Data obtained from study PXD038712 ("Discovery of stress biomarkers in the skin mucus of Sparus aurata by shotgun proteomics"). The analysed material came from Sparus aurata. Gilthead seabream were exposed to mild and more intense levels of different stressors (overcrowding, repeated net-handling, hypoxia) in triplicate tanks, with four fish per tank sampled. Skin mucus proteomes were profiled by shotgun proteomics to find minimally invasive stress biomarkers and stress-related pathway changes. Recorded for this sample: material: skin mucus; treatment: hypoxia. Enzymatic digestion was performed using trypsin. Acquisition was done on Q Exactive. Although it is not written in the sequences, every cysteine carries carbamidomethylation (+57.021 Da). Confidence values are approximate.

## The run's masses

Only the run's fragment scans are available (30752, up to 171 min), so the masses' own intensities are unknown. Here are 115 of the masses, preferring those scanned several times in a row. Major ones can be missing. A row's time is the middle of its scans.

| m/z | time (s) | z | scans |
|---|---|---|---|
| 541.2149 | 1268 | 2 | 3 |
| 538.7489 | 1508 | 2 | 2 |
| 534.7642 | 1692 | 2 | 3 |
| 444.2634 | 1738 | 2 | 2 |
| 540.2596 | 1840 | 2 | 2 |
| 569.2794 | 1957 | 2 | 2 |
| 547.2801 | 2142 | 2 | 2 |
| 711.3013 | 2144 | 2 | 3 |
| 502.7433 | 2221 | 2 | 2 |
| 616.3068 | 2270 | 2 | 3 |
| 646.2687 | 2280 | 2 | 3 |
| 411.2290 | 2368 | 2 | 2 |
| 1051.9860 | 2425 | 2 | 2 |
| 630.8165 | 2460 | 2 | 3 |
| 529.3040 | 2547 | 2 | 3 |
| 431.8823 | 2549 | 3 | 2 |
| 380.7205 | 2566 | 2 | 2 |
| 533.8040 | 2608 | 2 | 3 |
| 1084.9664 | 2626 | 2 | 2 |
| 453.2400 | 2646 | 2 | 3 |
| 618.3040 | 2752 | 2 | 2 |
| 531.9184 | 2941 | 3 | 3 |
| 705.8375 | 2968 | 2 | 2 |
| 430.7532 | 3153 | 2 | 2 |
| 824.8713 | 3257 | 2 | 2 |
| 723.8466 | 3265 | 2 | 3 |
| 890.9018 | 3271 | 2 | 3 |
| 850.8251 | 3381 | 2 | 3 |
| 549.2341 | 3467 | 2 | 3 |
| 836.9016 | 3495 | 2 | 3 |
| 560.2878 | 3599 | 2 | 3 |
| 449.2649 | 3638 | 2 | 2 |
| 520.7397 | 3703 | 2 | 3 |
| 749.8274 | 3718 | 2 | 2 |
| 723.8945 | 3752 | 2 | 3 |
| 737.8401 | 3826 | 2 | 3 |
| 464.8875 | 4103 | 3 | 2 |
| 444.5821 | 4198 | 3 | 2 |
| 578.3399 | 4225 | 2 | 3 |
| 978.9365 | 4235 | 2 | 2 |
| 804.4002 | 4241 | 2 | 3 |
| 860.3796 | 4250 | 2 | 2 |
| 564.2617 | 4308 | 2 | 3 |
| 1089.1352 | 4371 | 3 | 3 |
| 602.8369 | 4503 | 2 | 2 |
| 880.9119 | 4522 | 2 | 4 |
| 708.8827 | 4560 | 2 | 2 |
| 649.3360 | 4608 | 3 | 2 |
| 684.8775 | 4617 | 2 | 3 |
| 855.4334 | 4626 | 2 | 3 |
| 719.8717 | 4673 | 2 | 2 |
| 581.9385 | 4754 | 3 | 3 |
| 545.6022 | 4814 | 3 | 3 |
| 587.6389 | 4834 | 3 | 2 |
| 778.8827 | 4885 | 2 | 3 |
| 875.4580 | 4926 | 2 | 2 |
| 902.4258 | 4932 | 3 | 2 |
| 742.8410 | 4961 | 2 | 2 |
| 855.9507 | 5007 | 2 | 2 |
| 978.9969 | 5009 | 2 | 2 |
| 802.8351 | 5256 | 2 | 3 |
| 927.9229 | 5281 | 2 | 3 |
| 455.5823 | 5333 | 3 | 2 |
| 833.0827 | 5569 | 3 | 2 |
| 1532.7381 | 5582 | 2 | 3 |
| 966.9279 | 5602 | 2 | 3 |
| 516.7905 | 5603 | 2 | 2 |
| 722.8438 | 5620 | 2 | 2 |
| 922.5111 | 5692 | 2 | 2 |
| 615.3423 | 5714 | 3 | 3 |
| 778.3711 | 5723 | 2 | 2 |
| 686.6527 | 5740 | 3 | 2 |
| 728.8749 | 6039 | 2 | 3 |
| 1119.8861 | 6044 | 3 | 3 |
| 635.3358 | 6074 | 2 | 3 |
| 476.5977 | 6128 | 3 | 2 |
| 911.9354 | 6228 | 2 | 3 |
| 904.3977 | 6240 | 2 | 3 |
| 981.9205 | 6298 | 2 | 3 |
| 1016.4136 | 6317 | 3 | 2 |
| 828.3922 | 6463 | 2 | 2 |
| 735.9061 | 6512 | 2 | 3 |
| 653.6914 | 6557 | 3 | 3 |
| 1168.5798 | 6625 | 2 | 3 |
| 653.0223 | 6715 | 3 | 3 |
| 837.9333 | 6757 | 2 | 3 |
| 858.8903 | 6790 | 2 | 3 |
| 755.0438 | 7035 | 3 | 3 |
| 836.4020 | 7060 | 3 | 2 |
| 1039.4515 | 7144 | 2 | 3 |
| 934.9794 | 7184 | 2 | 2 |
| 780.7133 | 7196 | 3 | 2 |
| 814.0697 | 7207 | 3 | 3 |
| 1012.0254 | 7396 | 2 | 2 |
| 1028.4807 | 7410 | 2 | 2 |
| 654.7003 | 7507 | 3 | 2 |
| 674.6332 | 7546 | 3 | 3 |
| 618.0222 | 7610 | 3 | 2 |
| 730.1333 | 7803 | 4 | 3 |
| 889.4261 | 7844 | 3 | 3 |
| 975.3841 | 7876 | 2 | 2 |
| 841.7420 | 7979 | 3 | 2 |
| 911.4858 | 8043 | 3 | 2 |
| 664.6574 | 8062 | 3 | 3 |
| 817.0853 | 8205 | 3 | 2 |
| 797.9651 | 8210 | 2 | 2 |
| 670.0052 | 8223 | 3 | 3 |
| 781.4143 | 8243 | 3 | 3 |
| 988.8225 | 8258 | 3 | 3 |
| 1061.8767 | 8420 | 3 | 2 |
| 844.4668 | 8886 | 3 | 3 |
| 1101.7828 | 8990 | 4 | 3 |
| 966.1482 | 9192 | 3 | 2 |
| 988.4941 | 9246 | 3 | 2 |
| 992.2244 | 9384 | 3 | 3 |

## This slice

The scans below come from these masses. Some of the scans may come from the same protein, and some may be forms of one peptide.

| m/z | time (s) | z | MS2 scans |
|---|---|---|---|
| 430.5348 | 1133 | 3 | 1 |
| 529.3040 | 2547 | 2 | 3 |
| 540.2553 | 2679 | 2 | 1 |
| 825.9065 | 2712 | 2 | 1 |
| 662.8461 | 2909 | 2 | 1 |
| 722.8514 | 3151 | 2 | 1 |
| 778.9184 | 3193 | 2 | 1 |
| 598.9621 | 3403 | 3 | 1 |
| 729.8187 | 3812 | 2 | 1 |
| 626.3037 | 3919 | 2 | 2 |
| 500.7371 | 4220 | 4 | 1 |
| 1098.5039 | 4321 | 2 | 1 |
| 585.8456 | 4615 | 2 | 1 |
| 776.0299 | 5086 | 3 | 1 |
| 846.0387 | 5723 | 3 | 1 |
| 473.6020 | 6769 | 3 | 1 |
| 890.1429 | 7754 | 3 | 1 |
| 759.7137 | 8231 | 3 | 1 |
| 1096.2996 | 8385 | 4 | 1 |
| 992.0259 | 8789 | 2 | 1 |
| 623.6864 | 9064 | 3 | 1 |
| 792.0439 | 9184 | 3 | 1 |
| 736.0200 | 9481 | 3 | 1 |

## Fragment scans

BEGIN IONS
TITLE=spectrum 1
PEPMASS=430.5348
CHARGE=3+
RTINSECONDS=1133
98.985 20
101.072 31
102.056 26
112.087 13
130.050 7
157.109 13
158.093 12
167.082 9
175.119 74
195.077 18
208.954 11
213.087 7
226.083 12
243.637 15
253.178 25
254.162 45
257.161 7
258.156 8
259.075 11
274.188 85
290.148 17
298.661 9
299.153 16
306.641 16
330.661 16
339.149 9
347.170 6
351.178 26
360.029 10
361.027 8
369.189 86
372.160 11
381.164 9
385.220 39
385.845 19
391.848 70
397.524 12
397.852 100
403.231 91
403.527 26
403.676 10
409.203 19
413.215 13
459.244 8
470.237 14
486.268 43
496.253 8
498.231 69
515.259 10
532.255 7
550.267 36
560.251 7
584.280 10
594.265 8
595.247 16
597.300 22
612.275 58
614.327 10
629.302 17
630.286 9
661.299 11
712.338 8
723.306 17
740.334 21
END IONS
What each peak is:
612.28 y6
306.64 y6++
740.33 y7
258.16 b2
550.27 b4
594.27 y6-H2O
595.25 y6-NH3
723.31 y7-NH3
532.26 b4-H2O
661.30 b5-NH3
330.66 b5-H2O++
101.07 imm. Q
102.06 imm. E
112.09 imm. R-NH3
Match: RTYEQHNGLDG - 40%
From: Metastasis associated 1 (MTA1, A0A671Z0G3), if the peptide is right

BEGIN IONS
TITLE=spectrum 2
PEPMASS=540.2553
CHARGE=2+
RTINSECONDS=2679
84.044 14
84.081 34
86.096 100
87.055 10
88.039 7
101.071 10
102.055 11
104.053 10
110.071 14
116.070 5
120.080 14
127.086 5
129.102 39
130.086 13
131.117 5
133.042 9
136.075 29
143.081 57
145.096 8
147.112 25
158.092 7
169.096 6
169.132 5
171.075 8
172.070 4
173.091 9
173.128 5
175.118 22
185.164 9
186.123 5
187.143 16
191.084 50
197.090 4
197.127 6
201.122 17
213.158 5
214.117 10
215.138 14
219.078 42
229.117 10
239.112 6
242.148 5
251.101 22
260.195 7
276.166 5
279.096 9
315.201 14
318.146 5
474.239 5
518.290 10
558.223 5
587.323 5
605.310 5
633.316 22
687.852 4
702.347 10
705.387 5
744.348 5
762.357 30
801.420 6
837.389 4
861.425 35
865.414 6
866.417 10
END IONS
What each peak is:
175.12 y1
276.17 y2
518.29 y4
633.32 y5
762.36 y6
861.43 y7
219.08 b2
318.15 b3
158.09 y1-NH3
744.35 y6-H2O
191.08 a2
84.04 imm. E-H2O
86.10 imm. L/I
88.04 imm. D
102.06 imm. E
104.05 imm. M
Match: SMVEDEITR - 99%
From: Cyclin-G-associated kinase (GAK, A0A671WF67)

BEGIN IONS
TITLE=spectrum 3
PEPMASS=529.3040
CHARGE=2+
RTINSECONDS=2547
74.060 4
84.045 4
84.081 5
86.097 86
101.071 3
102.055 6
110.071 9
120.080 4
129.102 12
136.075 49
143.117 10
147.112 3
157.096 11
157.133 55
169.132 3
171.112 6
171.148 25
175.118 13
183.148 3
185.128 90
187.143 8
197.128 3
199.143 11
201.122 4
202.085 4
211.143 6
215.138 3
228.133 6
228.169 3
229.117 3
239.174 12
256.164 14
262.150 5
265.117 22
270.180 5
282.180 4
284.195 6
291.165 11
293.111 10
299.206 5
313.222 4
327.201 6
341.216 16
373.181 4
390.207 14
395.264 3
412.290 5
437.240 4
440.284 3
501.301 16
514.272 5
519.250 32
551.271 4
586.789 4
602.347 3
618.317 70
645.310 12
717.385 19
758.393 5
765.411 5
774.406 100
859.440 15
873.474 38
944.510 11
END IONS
What each peak is:
175.12 y1
262.15 y2
390.21 y3
519.25 y4
618.32 y5
717.39 y6
774.41 y7
873.47 y8
437.24 y8++
944.51 y9
185.13 b2
284.20 b3
341.22 b4
440.28 b5
373.18 y3-NH3
157.13 a2
313.22 a4
412.29 a5
129.10 VG-CO internal
143.12 AV-CO internal
157.10 VG internal
171.11 AV internal
171.15 VV-CO internal
199.14 VV internal
201.12 VE-CO internal
228.13 AVG internal
229.12 VE internal
256.16 VGV internal
327.20 AVGV internal
84.05 imm. E-H2O
86.10 imm. L/I
101.07 imm. Q
102.06 imm. E
Match: LAVGVVEQSR - 99%
From: Bryoporin-like (LOC115574957, A0A671XS76)
Likely co-fragmented peptide: YEYTPISGK [z=2] - y1 147.11, y3 291.17, b2 293.11, y5 501.30, y6 602.35, y7 765.41

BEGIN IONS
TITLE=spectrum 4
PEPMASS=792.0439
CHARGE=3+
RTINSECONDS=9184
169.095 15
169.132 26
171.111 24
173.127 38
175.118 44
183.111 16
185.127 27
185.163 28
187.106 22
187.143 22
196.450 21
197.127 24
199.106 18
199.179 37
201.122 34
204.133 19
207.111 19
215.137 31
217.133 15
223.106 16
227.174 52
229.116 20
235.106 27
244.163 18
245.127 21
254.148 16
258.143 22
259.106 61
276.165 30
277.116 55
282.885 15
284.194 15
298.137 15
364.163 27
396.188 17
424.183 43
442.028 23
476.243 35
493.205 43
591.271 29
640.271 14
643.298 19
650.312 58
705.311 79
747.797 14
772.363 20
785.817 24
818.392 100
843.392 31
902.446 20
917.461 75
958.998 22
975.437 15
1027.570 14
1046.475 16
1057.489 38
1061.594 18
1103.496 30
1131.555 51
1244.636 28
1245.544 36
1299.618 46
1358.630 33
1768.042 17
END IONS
What each peak is:
175.12 y1
276.17 y2
476.24 y4
591.27 y5
705.31 y6
818.39 y7
917.46 y8
1131.56 y10
1244.64 y11
277.12 b2
424.18 b3
259.11 b2-H2O
493.21 b4-H2O
640.27 b5-H2O
396.19 a3
Match: (+42.01)-SFFSFGQSAEIDVVLNDAETR - 99%
From: VPS26, retromer complex component B (VPS26B, A0A671WP75)

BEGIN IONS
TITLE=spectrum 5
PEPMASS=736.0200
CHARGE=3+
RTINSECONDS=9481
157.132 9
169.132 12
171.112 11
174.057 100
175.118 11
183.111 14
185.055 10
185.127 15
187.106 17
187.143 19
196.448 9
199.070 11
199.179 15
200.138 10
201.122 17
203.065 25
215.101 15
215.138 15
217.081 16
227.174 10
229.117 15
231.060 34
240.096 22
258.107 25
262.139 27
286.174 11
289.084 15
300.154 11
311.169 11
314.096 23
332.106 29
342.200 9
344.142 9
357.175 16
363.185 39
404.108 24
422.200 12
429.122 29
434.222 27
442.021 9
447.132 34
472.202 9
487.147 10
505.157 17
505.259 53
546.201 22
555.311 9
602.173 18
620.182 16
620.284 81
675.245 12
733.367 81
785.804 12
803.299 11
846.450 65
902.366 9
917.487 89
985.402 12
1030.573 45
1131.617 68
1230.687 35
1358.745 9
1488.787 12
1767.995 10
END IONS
What each peak is:
262.14 y2
363.19 y3
434.22 y4
505.26 y5
620.28 y6
733.37 y7
846.45 y8
917.49 y9
1030.57 y10
1131.62 y11
1230.69 y12
1358.75 y13
174.06 b1
289.08 b2
404.11 b3
505.16 b4
620.18 b5
487.15 b4-H2O
602.17 b5-H2O
157.13 LA-CO internal
183.11 VT-H2O internal
185.13 LA internal
187.11 DV-CO internal
187.14 TL-CO internal
199.07 DT-H2O internal
199.18 LL-CO internal
201.12 VT internal
203.07 DD-CO internal
215.10 DV internal
215.14 TL internal
217.08 DT internal
227.17 LL internal
229.12 VE internal
231.06 DD internal
240.10 EQ-H2O internal
258.11 EQ internal
286.17 TLA internal
300.15 LDA internal
314.10 DDT-H2O internal
332.11 DDT internal
342.20 LLD internal
344.14 DVE internal
357.18 VEQ internal
447.13 DDTD internal
472.20 DVEQ internal
Match: (+42.01)-MDDTDVEQVTLALLDAATDK - 99%
From: Maestro heat-like repeat family member 1 (mroh1, A0A671WT89)

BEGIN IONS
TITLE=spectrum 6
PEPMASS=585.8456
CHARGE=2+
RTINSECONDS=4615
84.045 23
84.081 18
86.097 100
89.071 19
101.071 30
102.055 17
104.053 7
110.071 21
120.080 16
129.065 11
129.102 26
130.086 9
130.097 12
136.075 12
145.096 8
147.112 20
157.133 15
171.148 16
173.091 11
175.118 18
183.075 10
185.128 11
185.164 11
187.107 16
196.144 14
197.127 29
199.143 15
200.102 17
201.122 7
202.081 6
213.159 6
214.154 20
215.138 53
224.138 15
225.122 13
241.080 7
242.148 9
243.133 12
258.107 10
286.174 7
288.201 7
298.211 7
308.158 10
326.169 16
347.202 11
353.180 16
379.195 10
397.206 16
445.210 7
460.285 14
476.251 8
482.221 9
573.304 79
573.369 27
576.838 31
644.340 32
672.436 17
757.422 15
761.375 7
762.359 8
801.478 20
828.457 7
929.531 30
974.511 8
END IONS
What each peak is:
175.12 y1
347.20 y3
460.29 y4
573.37 y5
672.44 y6
801.48 y7
929.53 y8
242.15 b2
224.14 b2-H2O
225.12 b2-NH3
353.18 b3-NH3
482.22 b4-NH3
101.07 a1
214.15 a2
576.84 precursor-H2O++
286.17 LTA internal
84.05 imm. E-H2O
86.10 imm. L/I
102.06 imm. E
Match: QLQEVLLTAR - 99%
From: Maestro heat-like repeat family member 1 (mroh1, A0A671WT89)
Likely co-fragmented peptide: EITALAPPTMK [z=2] - y1 147.11, b2 243.13, y4 476.25, y5 573.30, y6 644.34, y7 757.42, y8 828.46

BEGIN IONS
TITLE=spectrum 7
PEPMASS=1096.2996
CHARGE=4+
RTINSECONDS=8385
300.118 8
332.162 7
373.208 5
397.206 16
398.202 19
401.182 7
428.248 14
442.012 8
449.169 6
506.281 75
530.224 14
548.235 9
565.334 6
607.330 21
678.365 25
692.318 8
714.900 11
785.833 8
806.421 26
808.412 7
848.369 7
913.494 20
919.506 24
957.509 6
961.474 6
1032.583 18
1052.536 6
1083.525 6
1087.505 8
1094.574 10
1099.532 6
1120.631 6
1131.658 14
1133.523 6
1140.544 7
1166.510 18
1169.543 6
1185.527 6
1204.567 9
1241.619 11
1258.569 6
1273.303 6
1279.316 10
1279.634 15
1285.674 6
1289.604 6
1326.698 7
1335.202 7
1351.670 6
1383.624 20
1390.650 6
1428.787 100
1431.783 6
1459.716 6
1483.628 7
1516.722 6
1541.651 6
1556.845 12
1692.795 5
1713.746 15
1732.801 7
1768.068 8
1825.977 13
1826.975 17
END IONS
What each peak is: nothing assigned
Match: unknown

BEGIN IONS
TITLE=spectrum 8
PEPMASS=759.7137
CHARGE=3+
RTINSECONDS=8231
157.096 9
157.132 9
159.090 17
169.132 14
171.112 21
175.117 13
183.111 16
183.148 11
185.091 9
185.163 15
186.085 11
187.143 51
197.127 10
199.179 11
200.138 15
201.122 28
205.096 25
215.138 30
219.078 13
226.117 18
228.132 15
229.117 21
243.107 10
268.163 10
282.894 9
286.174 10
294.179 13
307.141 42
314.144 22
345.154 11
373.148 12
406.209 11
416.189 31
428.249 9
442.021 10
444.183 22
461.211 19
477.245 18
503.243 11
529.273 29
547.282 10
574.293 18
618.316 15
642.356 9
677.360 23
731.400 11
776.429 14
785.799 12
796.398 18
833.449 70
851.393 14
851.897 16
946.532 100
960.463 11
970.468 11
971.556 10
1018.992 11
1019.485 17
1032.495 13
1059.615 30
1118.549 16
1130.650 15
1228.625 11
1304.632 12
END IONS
What each peak is:
175.12 y1
547.28 y5
618.32 y6
731.40 y7
1019.49 y9
1118.55 y10
1304.63 y11
215.14 b2
286.17 b3
529.27 y5-H2O
197.13 b2-H2O
268.16 b3-H2O
187.14 a2
159.09 imm. W
Match: TLATIDDDKWVCQLAAEATR - 90%
From: Maestro heat-like repeat family member 1 (mroh1, A0A671WT89)

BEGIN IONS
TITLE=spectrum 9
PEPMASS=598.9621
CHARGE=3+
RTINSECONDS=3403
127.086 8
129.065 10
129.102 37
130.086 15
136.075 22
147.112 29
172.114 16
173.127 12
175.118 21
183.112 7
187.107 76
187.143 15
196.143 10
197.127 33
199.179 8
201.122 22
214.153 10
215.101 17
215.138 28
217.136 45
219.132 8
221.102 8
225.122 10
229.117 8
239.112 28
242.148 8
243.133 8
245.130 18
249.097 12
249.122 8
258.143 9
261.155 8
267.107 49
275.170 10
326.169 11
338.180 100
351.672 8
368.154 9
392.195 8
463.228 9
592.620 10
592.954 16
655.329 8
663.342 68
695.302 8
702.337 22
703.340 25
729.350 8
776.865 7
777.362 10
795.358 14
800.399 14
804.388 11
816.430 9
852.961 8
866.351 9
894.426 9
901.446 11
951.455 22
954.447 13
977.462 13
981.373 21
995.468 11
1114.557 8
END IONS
What each peak is:
175.12 y1
338.18 y2
663.34 y5
800.40 y6
901.45 y7
1114.56 y10
267.11 b2
368.15 b3
795.36 b8
894.43 b9
995.47 b10
729.35 b14++
392.20 y6-NH3++
249.10 b2-H2O
463.23 b4-H2O
977.46 b10-H2O
239.11 a2
592.95 precursor-H2O+++
258.14 GVT internal
326.17 PID internal
136.08 imm. Y
Match: HETIAEGGVTHPIDYR - 99%
From: Vesicle amine transport 1 (VAT1, A0A671XSC5)

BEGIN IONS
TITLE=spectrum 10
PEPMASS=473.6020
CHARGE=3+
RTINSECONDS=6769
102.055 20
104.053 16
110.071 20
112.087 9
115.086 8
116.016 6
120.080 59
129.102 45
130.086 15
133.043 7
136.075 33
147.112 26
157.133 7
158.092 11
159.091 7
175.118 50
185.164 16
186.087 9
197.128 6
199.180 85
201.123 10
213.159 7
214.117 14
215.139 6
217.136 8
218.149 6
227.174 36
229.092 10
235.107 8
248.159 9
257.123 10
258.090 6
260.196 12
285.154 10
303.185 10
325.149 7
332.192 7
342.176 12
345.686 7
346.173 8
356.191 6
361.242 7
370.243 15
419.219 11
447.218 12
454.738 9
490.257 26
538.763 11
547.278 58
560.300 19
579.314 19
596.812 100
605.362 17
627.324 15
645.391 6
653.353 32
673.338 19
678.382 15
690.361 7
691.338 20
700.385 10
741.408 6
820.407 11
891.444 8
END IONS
What each peak is:
175.12 y1
690.36 y5
345.69 y5++
419.22 y6++
454.74 y7++
490.26 y8++
547.28 y9++
596.81 y10++
653.35 y11++
227.17 b2
158.09 y1-NH3
673.34 y5-NH3
820.41 y6-NH3
891.44 y7-NH3
538.76 y9-NH3++
199.18 a2
185.16 LV-CO internal
186.09 NA internal
213.16 LV internal
214.12 VN internal
257.12 NAA internal
356.19 VNAA internal
112.09 imm. R-NH3
120.08 imm. F
Match: LLVNAAFPFRDR - 99%
From: Maestro heat-like repeat family member 1 (mroh1, A0A671WT89)
Likely co-fragmented peptide: INGGIYLMIDNAK [z=3] - y1 147.11, y2 218.15, b3 285.15, y3 332.19, b4 342.18, y4 447.22, y5 560.30, y6 691.34

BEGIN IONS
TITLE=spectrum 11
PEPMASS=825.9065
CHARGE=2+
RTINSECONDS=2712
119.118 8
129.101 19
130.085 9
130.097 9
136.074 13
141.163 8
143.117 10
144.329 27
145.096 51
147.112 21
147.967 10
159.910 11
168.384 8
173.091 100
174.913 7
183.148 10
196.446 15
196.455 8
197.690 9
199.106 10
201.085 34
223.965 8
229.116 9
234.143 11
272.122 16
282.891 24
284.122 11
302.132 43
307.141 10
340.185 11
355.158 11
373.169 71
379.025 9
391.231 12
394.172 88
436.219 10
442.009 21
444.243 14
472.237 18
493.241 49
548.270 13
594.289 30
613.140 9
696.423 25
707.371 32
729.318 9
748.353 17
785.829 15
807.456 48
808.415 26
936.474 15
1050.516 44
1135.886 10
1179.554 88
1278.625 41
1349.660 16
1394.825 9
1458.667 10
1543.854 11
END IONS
What each peak is:
147.11 y1
234.14 y2
394.17 y3
493.24 y4
594.29 y5
707.37 y6
808.42 y7
936.47 y8
1050.52 y9
1179.55 y10
1278.63 y11
1349.66 y12
173.09 b2
302.13 b3
373.17 b4
472.24 b5
129.10 y1-H2O
130.09 y1-NH3
284.12 b3-H2O
355.16 b4-H2O
145.10 a2
444.24 a5
201.09 AE internal
229.12 VE internal
272.12 AEA internal
Match: TAEAVENQTLTVCSK - 99%
From: GTPase IMAP family member 7-like (LOC115589571, A0A671UN62)

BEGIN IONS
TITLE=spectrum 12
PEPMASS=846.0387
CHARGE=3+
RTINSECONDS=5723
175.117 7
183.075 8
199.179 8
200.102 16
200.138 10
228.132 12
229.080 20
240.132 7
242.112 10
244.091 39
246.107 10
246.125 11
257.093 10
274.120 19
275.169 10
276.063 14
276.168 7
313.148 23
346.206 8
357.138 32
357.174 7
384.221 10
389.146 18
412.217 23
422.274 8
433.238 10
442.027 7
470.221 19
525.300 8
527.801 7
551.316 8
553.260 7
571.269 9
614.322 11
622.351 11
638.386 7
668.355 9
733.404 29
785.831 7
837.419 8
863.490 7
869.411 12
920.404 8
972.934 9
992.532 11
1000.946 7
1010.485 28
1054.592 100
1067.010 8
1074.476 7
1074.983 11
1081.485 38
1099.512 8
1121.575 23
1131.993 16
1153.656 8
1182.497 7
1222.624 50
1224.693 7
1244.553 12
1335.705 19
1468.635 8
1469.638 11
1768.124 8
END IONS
What each peak is:
275.17 y2
346.21 y3
433.24 y4
869.41 y7
1081.49 y9
1244.55 y10
1468.64 y12
1000.95 y18++
1074.48 y19++
1131.99 y20++
274.12 b2
389.15 b3
920.40 y16-NH3++
246.13 a2
1074.98 y19++ isotope
1469.64 y12 isotope
Match: LCDFGSSTTVSHYPDYSWSAQK - 90%
From: Cyclin-G-associated kinase (GAK, A0A671WF67)

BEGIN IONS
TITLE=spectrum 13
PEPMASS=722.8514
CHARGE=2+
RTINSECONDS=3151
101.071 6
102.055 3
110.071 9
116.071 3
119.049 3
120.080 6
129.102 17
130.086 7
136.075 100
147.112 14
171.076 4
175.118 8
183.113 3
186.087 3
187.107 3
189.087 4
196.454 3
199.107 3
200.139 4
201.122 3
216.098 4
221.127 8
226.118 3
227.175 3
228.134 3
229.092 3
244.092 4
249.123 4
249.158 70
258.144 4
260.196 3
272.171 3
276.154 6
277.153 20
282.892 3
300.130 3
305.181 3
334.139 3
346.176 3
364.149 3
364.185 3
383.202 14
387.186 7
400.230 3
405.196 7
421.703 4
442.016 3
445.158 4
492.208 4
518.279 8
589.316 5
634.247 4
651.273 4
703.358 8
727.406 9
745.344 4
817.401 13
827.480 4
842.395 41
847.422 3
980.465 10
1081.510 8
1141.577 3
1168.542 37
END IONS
What each peak is:
147.11 y1
276.15 y2
405.20 y3
518.28 y4
589.32 y5
703.36 y6
817.40 y7
980.47 y8
1081.51 y9
1168.54 y10
277.15 b2
364.19 b3
129.10 y1-H2O
130.09 y1-NH3
258.14 y2-H2O
387.19 y3-H2O
346.18 b3-H2O
249.16 a2
171.08 ST-H2O internal
183.11 LS-H2O internal
186.09 NA internal
189.09 ST internal
201.12 LS internal
229.09 NN internal
300.13 NNA internal
102.06 imm. E
136.08 imm. Y
Match: YLSTYNNAIEEK - 99%
From: Maestro heat-like repeat family member 1 (mroh1, A0A671WT89)

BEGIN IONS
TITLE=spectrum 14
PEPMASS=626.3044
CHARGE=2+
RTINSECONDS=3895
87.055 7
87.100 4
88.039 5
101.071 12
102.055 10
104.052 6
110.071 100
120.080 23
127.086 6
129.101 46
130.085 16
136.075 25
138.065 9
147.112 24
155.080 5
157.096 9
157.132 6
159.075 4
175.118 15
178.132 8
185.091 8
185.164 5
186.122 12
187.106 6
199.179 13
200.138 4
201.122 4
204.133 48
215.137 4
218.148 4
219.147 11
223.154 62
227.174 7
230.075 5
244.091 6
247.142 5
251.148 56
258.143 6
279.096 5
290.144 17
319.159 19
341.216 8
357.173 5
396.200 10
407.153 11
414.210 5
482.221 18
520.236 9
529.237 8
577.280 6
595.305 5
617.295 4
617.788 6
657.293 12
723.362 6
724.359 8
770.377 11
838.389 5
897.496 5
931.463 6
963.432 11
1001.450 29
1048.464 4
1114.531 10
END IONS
What each peak is:
147.11 y1
204.13 y2
319.16 y3
482.22 y4
595.31 y5
723.36 y6
838.39 y7
1001.45 y8
1114.53 y9
251.15 b2
414.21 b3
529.24 b4
657.29 b5
770.38 b6
1048.46 b8
129.10 y1-H2O
130.09 y1-NH3
186.12 y2-H2O
187.11 y2-NH3
396.20 b3-H2O
223.15 a2
617.30 precursor-H2O++
617.79 precursor-NH3++
244.09 DQ internal
279.10 YD internal
357.17 DQL internal
407.15 YDQ internal
520.24 LYDQ internal
88.04 imm. D
101.07 imm. Q
110.07 imm. H
136.08 imm. Y
Match: HLYDQLYDGK - 99%
From: Bryoporin-like (LOC115574957, A0A671XS76)

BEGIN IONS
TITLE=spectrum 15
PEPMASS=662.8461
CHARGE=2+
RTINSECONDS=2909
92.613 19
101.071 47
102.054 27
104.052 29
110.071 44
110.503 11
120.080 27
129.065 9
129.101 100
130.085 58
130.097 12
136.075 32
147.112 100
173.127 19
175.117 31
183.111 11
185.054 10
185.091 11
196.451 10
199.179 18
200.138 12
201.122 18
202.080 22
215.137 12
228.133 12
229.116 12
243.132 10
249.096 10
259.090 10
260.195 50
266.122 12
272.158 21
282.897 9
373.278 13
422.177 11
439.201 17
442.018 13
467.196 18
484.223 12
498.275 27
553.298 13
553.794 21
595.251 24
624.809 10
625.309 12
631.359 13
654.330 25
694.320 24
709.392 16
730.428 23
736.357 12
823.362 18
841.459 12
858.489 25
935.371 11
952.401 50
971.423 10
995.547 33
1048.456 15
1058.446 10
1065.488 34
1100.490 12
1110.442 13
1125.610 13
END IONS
What each peak is:
147.11 y1
260.20 y2
373.28 y3
631.36 y5
730.43 y6
858.49 y7
995.55 y8
498.28 y8++
202.08 b2
467.20 b4
595.25 b5
694.32 b6
823.36 b7
952.40 b8
1065.49 b9
129.10 y1-H2O
130.09 y1-NH3
841.46 y7-NH3
553.30 y9-H2O++
553.79 y9-NH3++
185.05 b2-NH3
935.37 b8-NH3
1048.46 b9-NH3
439.20 a4
654.33 precursor-NH3++
200.14 QV-CO internal
201.12 VE-CO internal
215.14 EL-CO internal
228.13 QV internal
229.12 VE internal
243.13 EL internal
259.09 EE internal
266.12 QH internal
101.07 imm. Q
102.05 imm. E
110.07 imm. H
Match: SNQHQVEELLK - 99%
From: GTPase IMAP family member 7-like (LOC115589571, A0A671UN62)

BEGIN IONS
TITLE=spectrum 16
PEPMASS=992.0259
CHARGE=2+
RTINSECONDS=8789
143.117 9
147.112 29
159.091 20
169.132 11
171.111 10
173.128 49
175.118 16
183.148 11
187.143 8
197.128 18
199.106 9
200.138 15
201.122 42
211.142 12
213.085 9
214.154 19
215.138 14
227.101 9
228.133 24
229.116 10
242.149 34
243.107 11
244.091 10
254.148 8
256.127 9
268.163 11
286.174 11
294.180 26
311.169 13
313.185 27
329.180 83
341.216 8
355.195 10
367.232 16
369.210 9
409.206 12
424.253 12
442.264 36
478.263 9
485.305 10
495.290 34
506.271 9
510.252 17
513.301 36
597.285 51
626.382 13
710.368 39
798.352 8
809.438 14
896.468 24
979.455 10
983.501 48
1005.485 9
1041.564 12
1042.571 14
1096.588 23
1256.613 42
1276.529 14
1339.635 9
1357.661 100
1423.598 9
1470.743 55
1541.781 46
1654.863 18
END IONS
What each peak is:
147.11 y1
294.18 y2
409.21 y3
510.25 y4
597.29 y5
710.37 y6
809.44 y7
896.47 y8
983.50 y9
1096.59 y10
1256.61 y11
1357.66 y12
1470.74 y13
1541.78 y14
1654.86 y15
201.12 b2
329.18 b3
442.26 b4
513.30 b5
626.38 b6
311.17 b3-H2O
424.25 b4-H2O
495.29 b5-H2O
173.13 a2
485.31 a5
187.14 IT-CO internal
197.13 IT-H2O internal
200.14 VQ-CO internal
214.15 QL-CO internal
215.14 IT internal
228.13 VQ internal
242.15 QL internal
268.16 AIT-H2O internal
286.17 AIT internal
313.19 QLA internal
341.22 VQL internal
Match: TVQLAITCLSSVLSTDFK - 99%
From: Proteasome subunit alpha type (LOC115597562, A0A671UPK0)

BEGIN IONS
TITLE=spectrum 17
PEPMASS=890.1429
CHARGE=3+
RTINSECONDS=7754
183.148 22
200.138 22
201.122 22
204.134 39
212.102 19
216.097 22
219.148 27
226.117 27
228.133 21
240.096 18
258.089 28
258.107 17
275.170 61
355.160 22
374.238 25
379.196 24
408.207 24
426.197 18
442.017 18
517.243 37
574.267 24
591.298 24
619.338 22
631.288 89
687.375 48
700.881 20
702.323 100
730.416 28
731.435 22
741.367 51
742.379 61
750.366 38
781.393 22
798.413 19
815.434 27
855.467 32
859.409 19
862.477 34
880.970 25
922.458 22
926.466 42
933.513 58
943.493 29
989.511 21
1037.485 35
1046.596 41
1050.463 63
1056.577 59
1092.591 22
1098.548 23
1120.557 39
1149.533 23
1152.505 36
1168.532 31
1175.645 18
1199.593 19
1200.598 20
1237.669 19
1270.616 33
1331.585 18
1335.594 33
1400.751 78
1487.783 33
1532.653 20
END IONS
What each peak is:
204.13 y2
275.17 y3
374.24 y4
687.38 y7
815.43 y8
943.49 y9
1056.58 y10
742.38 b8
855.47 b9
1098.55 b12
1199.59 b13
750.37 b16++
798.41 y8-NH3
926.47 y9-NH3
591.30 b13-H2O++
741.37 b16-H2O++
228.13 IGG internal
1200.60 b13 isotope
Match: RGVGSIGDIGGETAQTLIQQGQQVAGK - 99%
From: Rho GTPase-activating protein 35 (ARHGAP35, A0A671W3B9)
Likely co-fragmented peptide: KYSPQEIAMATVTALR [z=2] - b3 379.20, y7 731.44, y8 862.48, y9 933.51, y10 1046.60, y11 1175.65, y13 1400.75, y14 1487.78

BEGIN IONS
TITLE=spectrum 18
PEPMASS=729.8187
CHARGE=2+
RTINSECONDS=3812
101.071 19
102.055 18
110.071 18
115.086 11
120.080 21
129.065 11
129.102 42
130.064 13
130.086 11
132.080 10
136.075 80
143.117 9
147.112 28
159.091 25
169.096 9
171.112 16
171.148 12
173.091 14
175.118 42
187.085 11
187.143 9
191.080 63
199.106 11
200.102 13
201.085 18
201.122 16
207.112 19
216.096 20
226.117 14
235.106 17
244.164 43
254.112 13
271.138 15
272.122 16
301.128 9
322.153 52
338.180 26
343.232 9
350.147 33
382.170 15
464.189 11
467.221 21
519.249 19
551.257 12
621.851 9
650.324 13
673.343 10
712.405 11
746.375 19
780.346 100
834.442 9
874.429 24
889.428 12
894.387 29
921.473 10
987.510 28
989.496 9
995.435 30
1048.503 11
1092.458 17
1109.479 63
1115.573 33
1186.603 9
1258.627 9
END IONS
What each peak is:
175.12 y1
338.18 y2
467.22 y3
780.35 y6
894.39 y7
995.44 y8
1109.48 y9
350.15 b2
464.19 b3
1092.46 y9-NH3
322.15 a2
102.06 imm. E
136.08 imm. Y
159.09 imm. W
Match: YWNTNPTDEYR - 99%
From: GTPase IMAP family member 7-like (LOC115589571, A0A671UN62)
Likely co-fragmented peptide: EAAAGALQNITAGDR [z=2] - b2 201.09, b3 272.12, y5 519.25, y7 746.38, y8 874.43, y9 987.51, y11 1115.57, y12 1186.60

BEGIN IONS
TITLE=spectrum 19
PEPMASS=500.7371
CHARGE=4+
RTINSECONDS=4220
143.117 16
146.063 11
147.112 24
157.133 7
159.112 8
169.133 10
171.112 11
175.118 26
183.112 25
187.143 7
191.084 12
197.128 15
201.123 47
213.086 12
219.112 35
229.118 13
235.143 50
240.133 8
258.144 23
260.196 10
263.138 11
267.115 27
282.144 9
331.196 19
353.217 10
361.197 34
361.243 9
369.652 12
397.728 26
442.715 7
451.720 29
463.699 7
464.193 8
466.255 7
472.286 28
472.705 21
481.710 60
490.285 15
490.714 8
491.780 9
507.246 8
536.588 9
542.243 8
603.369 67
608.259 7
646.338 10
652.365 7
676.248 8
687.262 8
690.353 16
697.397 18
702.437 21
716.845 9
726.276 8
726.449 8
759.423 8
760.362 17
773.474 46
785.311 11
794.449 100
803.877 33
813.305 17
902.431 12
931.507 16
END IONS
What each peak is:
175.12 y1
472.29 y4
697.40 y6
794.45 y7
397.73 y7++
931.51 y8
466.26 y8++
716.85 y12++
760.36 y13++
507.25 y13+++
803.88 y14++
263.14 b2
235.14 a2
Match: VYMSSGFCHHPPQPTVR - 99%
From: Bryoporin-like (LOC115574957, A0A671XS76)

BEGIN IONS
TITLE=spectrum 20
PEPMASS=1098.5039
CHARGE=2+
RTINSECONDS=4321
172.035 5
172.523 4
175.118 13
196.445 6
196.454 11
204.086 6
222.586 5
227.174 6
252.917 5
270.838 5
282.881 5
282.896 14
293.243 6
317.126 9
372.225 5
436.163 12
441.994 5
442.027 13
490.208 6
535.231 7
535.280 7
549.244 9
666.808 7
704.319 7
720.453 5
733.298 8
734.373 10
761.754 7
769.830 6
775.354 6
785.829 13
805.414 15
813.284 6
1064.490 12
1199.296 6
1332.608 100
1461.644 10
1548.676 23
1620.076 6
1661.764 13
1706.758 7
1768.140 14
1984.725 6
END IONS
What each peak is:
175.12 y1
535.28 y5
734.37 y8
805.41 y9
1064.49 y12
1332.61 y15
666.81 y15++
1461.64 y16
1548.68 y17
1661.76 y18
317.13 b3
535.23 b5
436.16 GCFA internal
Match: VGCFALSEPGNGSDAGAASTTAR - 90%
From: Short-chain specific acyl-CoA dehydrogenase, mitochondrial (ACADS, A0A671XPE7)

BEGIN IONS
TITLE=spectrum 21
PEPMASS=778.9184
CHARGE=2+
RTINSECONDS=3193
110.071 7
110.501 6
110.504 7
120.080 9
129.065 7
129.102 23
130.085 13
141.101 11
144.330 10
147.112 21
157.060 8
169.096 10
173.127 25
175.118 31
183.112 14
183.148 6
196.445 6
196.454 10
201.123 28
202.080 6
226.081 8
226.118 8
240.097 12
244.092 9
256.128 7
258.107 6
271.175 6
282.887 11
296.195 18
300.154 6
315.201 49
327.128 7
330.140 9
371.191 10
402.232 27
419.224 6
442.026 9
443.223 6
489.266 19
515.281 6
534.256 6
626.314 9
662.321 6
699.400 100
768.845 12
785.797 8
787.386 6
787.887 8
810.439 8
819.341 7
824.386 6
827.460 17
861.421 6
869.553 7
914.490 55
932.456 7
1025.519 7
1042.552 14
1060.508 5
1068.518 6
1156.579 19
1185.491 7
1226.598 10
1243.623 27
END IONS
What each peak is:
147.11 y1
315.20 y3
402.23 y4
489.27 y5
699.40 y7
827.46 y8
914.49 y9
1042.55 y10
1156.58 y11
1243.62 y12
201.12 b2
515.28 b5
129.10 y1-H2O
130.09 y1-NH3
810.44 y8-NH3
1025.52 y10-NH3
1226.60 y12-NH3
183.11 b2-H2O
296.20 b3-H2O
626.31 b6-NH3
173.13 a2
141.10 PA-CO internal
169.10 PA internal
202.08 SN internal
226.12 QP internal
256.13 SPA internal
330.14 SNQ internal
443.22 LSNQ internal
Match: LSLSNQSQPLSSPAK - 99%
From: Protein CASP (cux1b, A0A671VK36)

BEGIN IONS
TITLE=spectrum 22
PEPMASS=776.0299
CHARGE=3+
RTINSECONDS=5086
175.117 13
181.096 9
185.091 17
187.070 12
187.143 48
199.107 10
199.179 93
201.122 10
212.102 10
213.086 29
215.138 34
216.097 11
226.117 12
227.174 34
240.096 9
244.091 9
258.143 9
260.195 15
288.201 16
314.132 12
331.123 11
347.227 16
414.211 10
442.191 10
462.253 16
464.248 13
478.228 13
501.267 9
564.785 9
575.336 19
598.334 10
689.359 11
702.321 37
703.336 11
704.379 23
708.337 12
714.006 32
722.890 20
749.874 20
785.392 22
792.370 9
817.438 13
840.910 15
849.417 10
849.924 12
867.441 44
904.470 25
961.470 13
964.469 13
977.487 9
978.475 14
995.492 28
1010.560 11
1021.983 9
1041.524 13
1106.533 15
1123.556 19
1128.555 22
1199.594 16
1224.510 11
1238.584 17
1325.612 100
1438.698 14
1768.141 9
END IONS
What each peak is:
175.12 y1
288.20 y2
817.44 y7
904.47 y8
1041.52 y9
1128.56 y10
564.79 y10++
1199.59 y11
749.87 y14++
785.39 y15++
849.42 y16++
964.47 y18++
1021.98 y19++
714.01 y20+++
187.07 b2
840.91 y16-NH3++
849.92 y16++ isotope
Match: ADPDTEQAAEVASHSSLEAELR - 99%
From: Protein CASP (cux1b, A0A671VK36)
Likely co-fragmented peptide: ILSDQQYEIDSLK [z=2] - b2 227.17, y2 260.20, y3 347.23, y4 462.25, y5 575.34, y6 704.38, y7 867.44, y8 995.49, y9 1123.56, y10 1238.58, y11 1325.61, y12 1438.70

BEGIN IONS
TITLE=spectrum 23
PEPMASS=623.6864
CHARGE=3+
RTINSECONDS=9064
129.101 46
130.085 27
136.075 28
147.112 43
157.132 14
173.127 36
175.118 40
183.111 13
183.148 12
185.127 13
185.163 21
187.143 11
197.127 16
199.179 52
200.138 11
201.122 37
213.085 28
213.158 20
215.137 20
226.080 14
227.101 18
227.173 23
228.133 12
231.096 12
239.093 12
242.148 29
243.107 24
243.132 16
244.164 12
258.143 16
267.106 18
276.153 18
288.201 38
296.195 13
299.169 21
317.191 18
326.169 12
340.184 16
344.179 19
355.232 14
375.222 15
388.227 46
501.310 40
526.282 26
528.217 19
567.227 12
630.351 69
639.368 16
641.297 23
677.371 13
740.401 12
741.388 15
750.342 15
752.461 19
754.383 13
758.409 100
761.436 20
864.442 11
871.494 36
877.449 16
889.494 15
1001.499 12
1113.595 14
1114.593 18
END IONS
What each peak is:
175.12 y1
317.19 y3
388.23 y4
501.31 y5
630.35 y6
758.41 y7
871.49 y8
1113.60 y10
201.12 b2
740.40 y7-H2O
741.39 y7-NH3
183.11 b2-H2O
296.20 b3-H2O
526.28 b5-H2O
639.37 b6-H2O
173.13 a2
326.17 ITE-H2O internal
344.18 ITE internal
1114.59 y10 isotope
Match: LSITELVNQLQEIAAAR - 99%
From: Cyclin-G-associated kinase (GAK, A0A671WF67)

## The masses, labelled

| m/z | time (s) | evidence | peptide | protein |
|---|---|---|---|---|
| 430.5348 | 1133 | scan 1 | RTYEQHNGLDG (only a guess) | MTA1, if the peptide is right |
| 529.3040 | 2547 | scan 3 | LAVGVVEQSR | Bryoporin-like (A0A671XS76) |
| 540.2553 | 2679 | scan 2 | SMVEDEITR | GAK |
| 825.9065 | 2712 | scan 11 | TAEAVENQTLTVCSK | GTPase IMAP family member 7-like (A0A671UN62) |
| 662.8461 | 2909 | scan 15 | SNQHQVEELLK | GTPase IMAP family member 7-like (A0A671UN62) |
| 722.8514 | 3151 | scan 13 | YLSTYNNAIEEK | mroh1 |
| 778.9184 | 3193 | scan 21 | LSLSNQSQPLSSPAK | cux1b |
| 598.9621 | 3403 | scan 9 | HETIAEGGVTHPIDYR | VAT1 |
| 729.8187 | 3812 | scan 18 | YWNTNPTDEYR | GTPase IMAP family member 7-like (A0A671UN62) |
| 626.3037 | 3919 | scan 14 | HLYDQLYDGK | Bryoporin-like (A0A671XS76) |
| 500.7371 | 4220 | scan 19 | VYMSSGFCHHPPQPTVR | Bryoporin-like (A0A671XS76) |
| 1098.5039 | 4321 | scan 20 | VGCFALSEPGNGSDAGAASTTAR | ACADS |
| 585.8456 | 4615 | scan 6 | QLQEVLLTAR | mroh1 |
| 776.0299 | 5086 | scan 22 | ADPDTEQAAEVASHSSLEAELR | cux1b |
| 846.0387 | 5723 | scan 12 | LCDFGSSTTVSHYPDYSWSAQK | GAK |
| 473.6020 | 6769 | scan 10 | LLVNAAFPFRDR | mroh1 |
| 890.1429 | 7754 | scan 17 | RGVGSIGDIGGETAQTLIQQGQQVAGK | ARHGAP35 |
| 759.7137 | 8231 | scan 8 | TLATIDDDKWVCQLAAEATR | mroh1 |
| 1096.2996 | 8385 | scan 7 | unlabelled | - |
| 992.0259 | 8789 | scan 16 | TVQLAITCLSSVLSTDFK | Proteasome subunit alpha type (A0A671UPK0) |
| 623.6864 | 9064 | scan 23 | LSITELVNQLQEIAAAR | GAK |
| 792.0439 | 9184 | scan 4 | (+42.01)-SFFSFGQSAEIDVVLNDAETR | VPS26B |
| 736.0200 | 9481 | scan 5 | (+42.01)-MDDTDVEQVTLALLDAATDK | mroh1 |

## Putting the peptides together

- Scans 2, 12 and 23: 3 peptides of Cyclin-G-associated kinase (GAK, A0A671WF67). These scans cover residues 188-209, 211-219 and 303-319 of its 1307 residues.
- Scans 3, 14 and 19: 3 peptides of Bryoporin-like (LOC115574957, A0A671XS76). These scans cover residues 36-52, 108-117 and 122-131 of its 177 residues.
- Scans 5, 6, 8, 10 and 13: 5 peptides of Maestro heat-like repeat family member 1 (mroh1, A0A671WT89). These scans cover residues 1-20, 543-554, 614-645 and 668-677 of its 1636 residues.
- Scans 11, 15 and 18: 3 peptides of GTPase IMAP family member 7-like (LOC115589571, A0A671UN62). These scans cover residues 169-190 and 335-349 of its 363 residues.
- Scans 21 and 22: 2 peptides of Protein CASP (cux1b, A0A671VK36). These scans cover residues 268-304 of its 672 residues.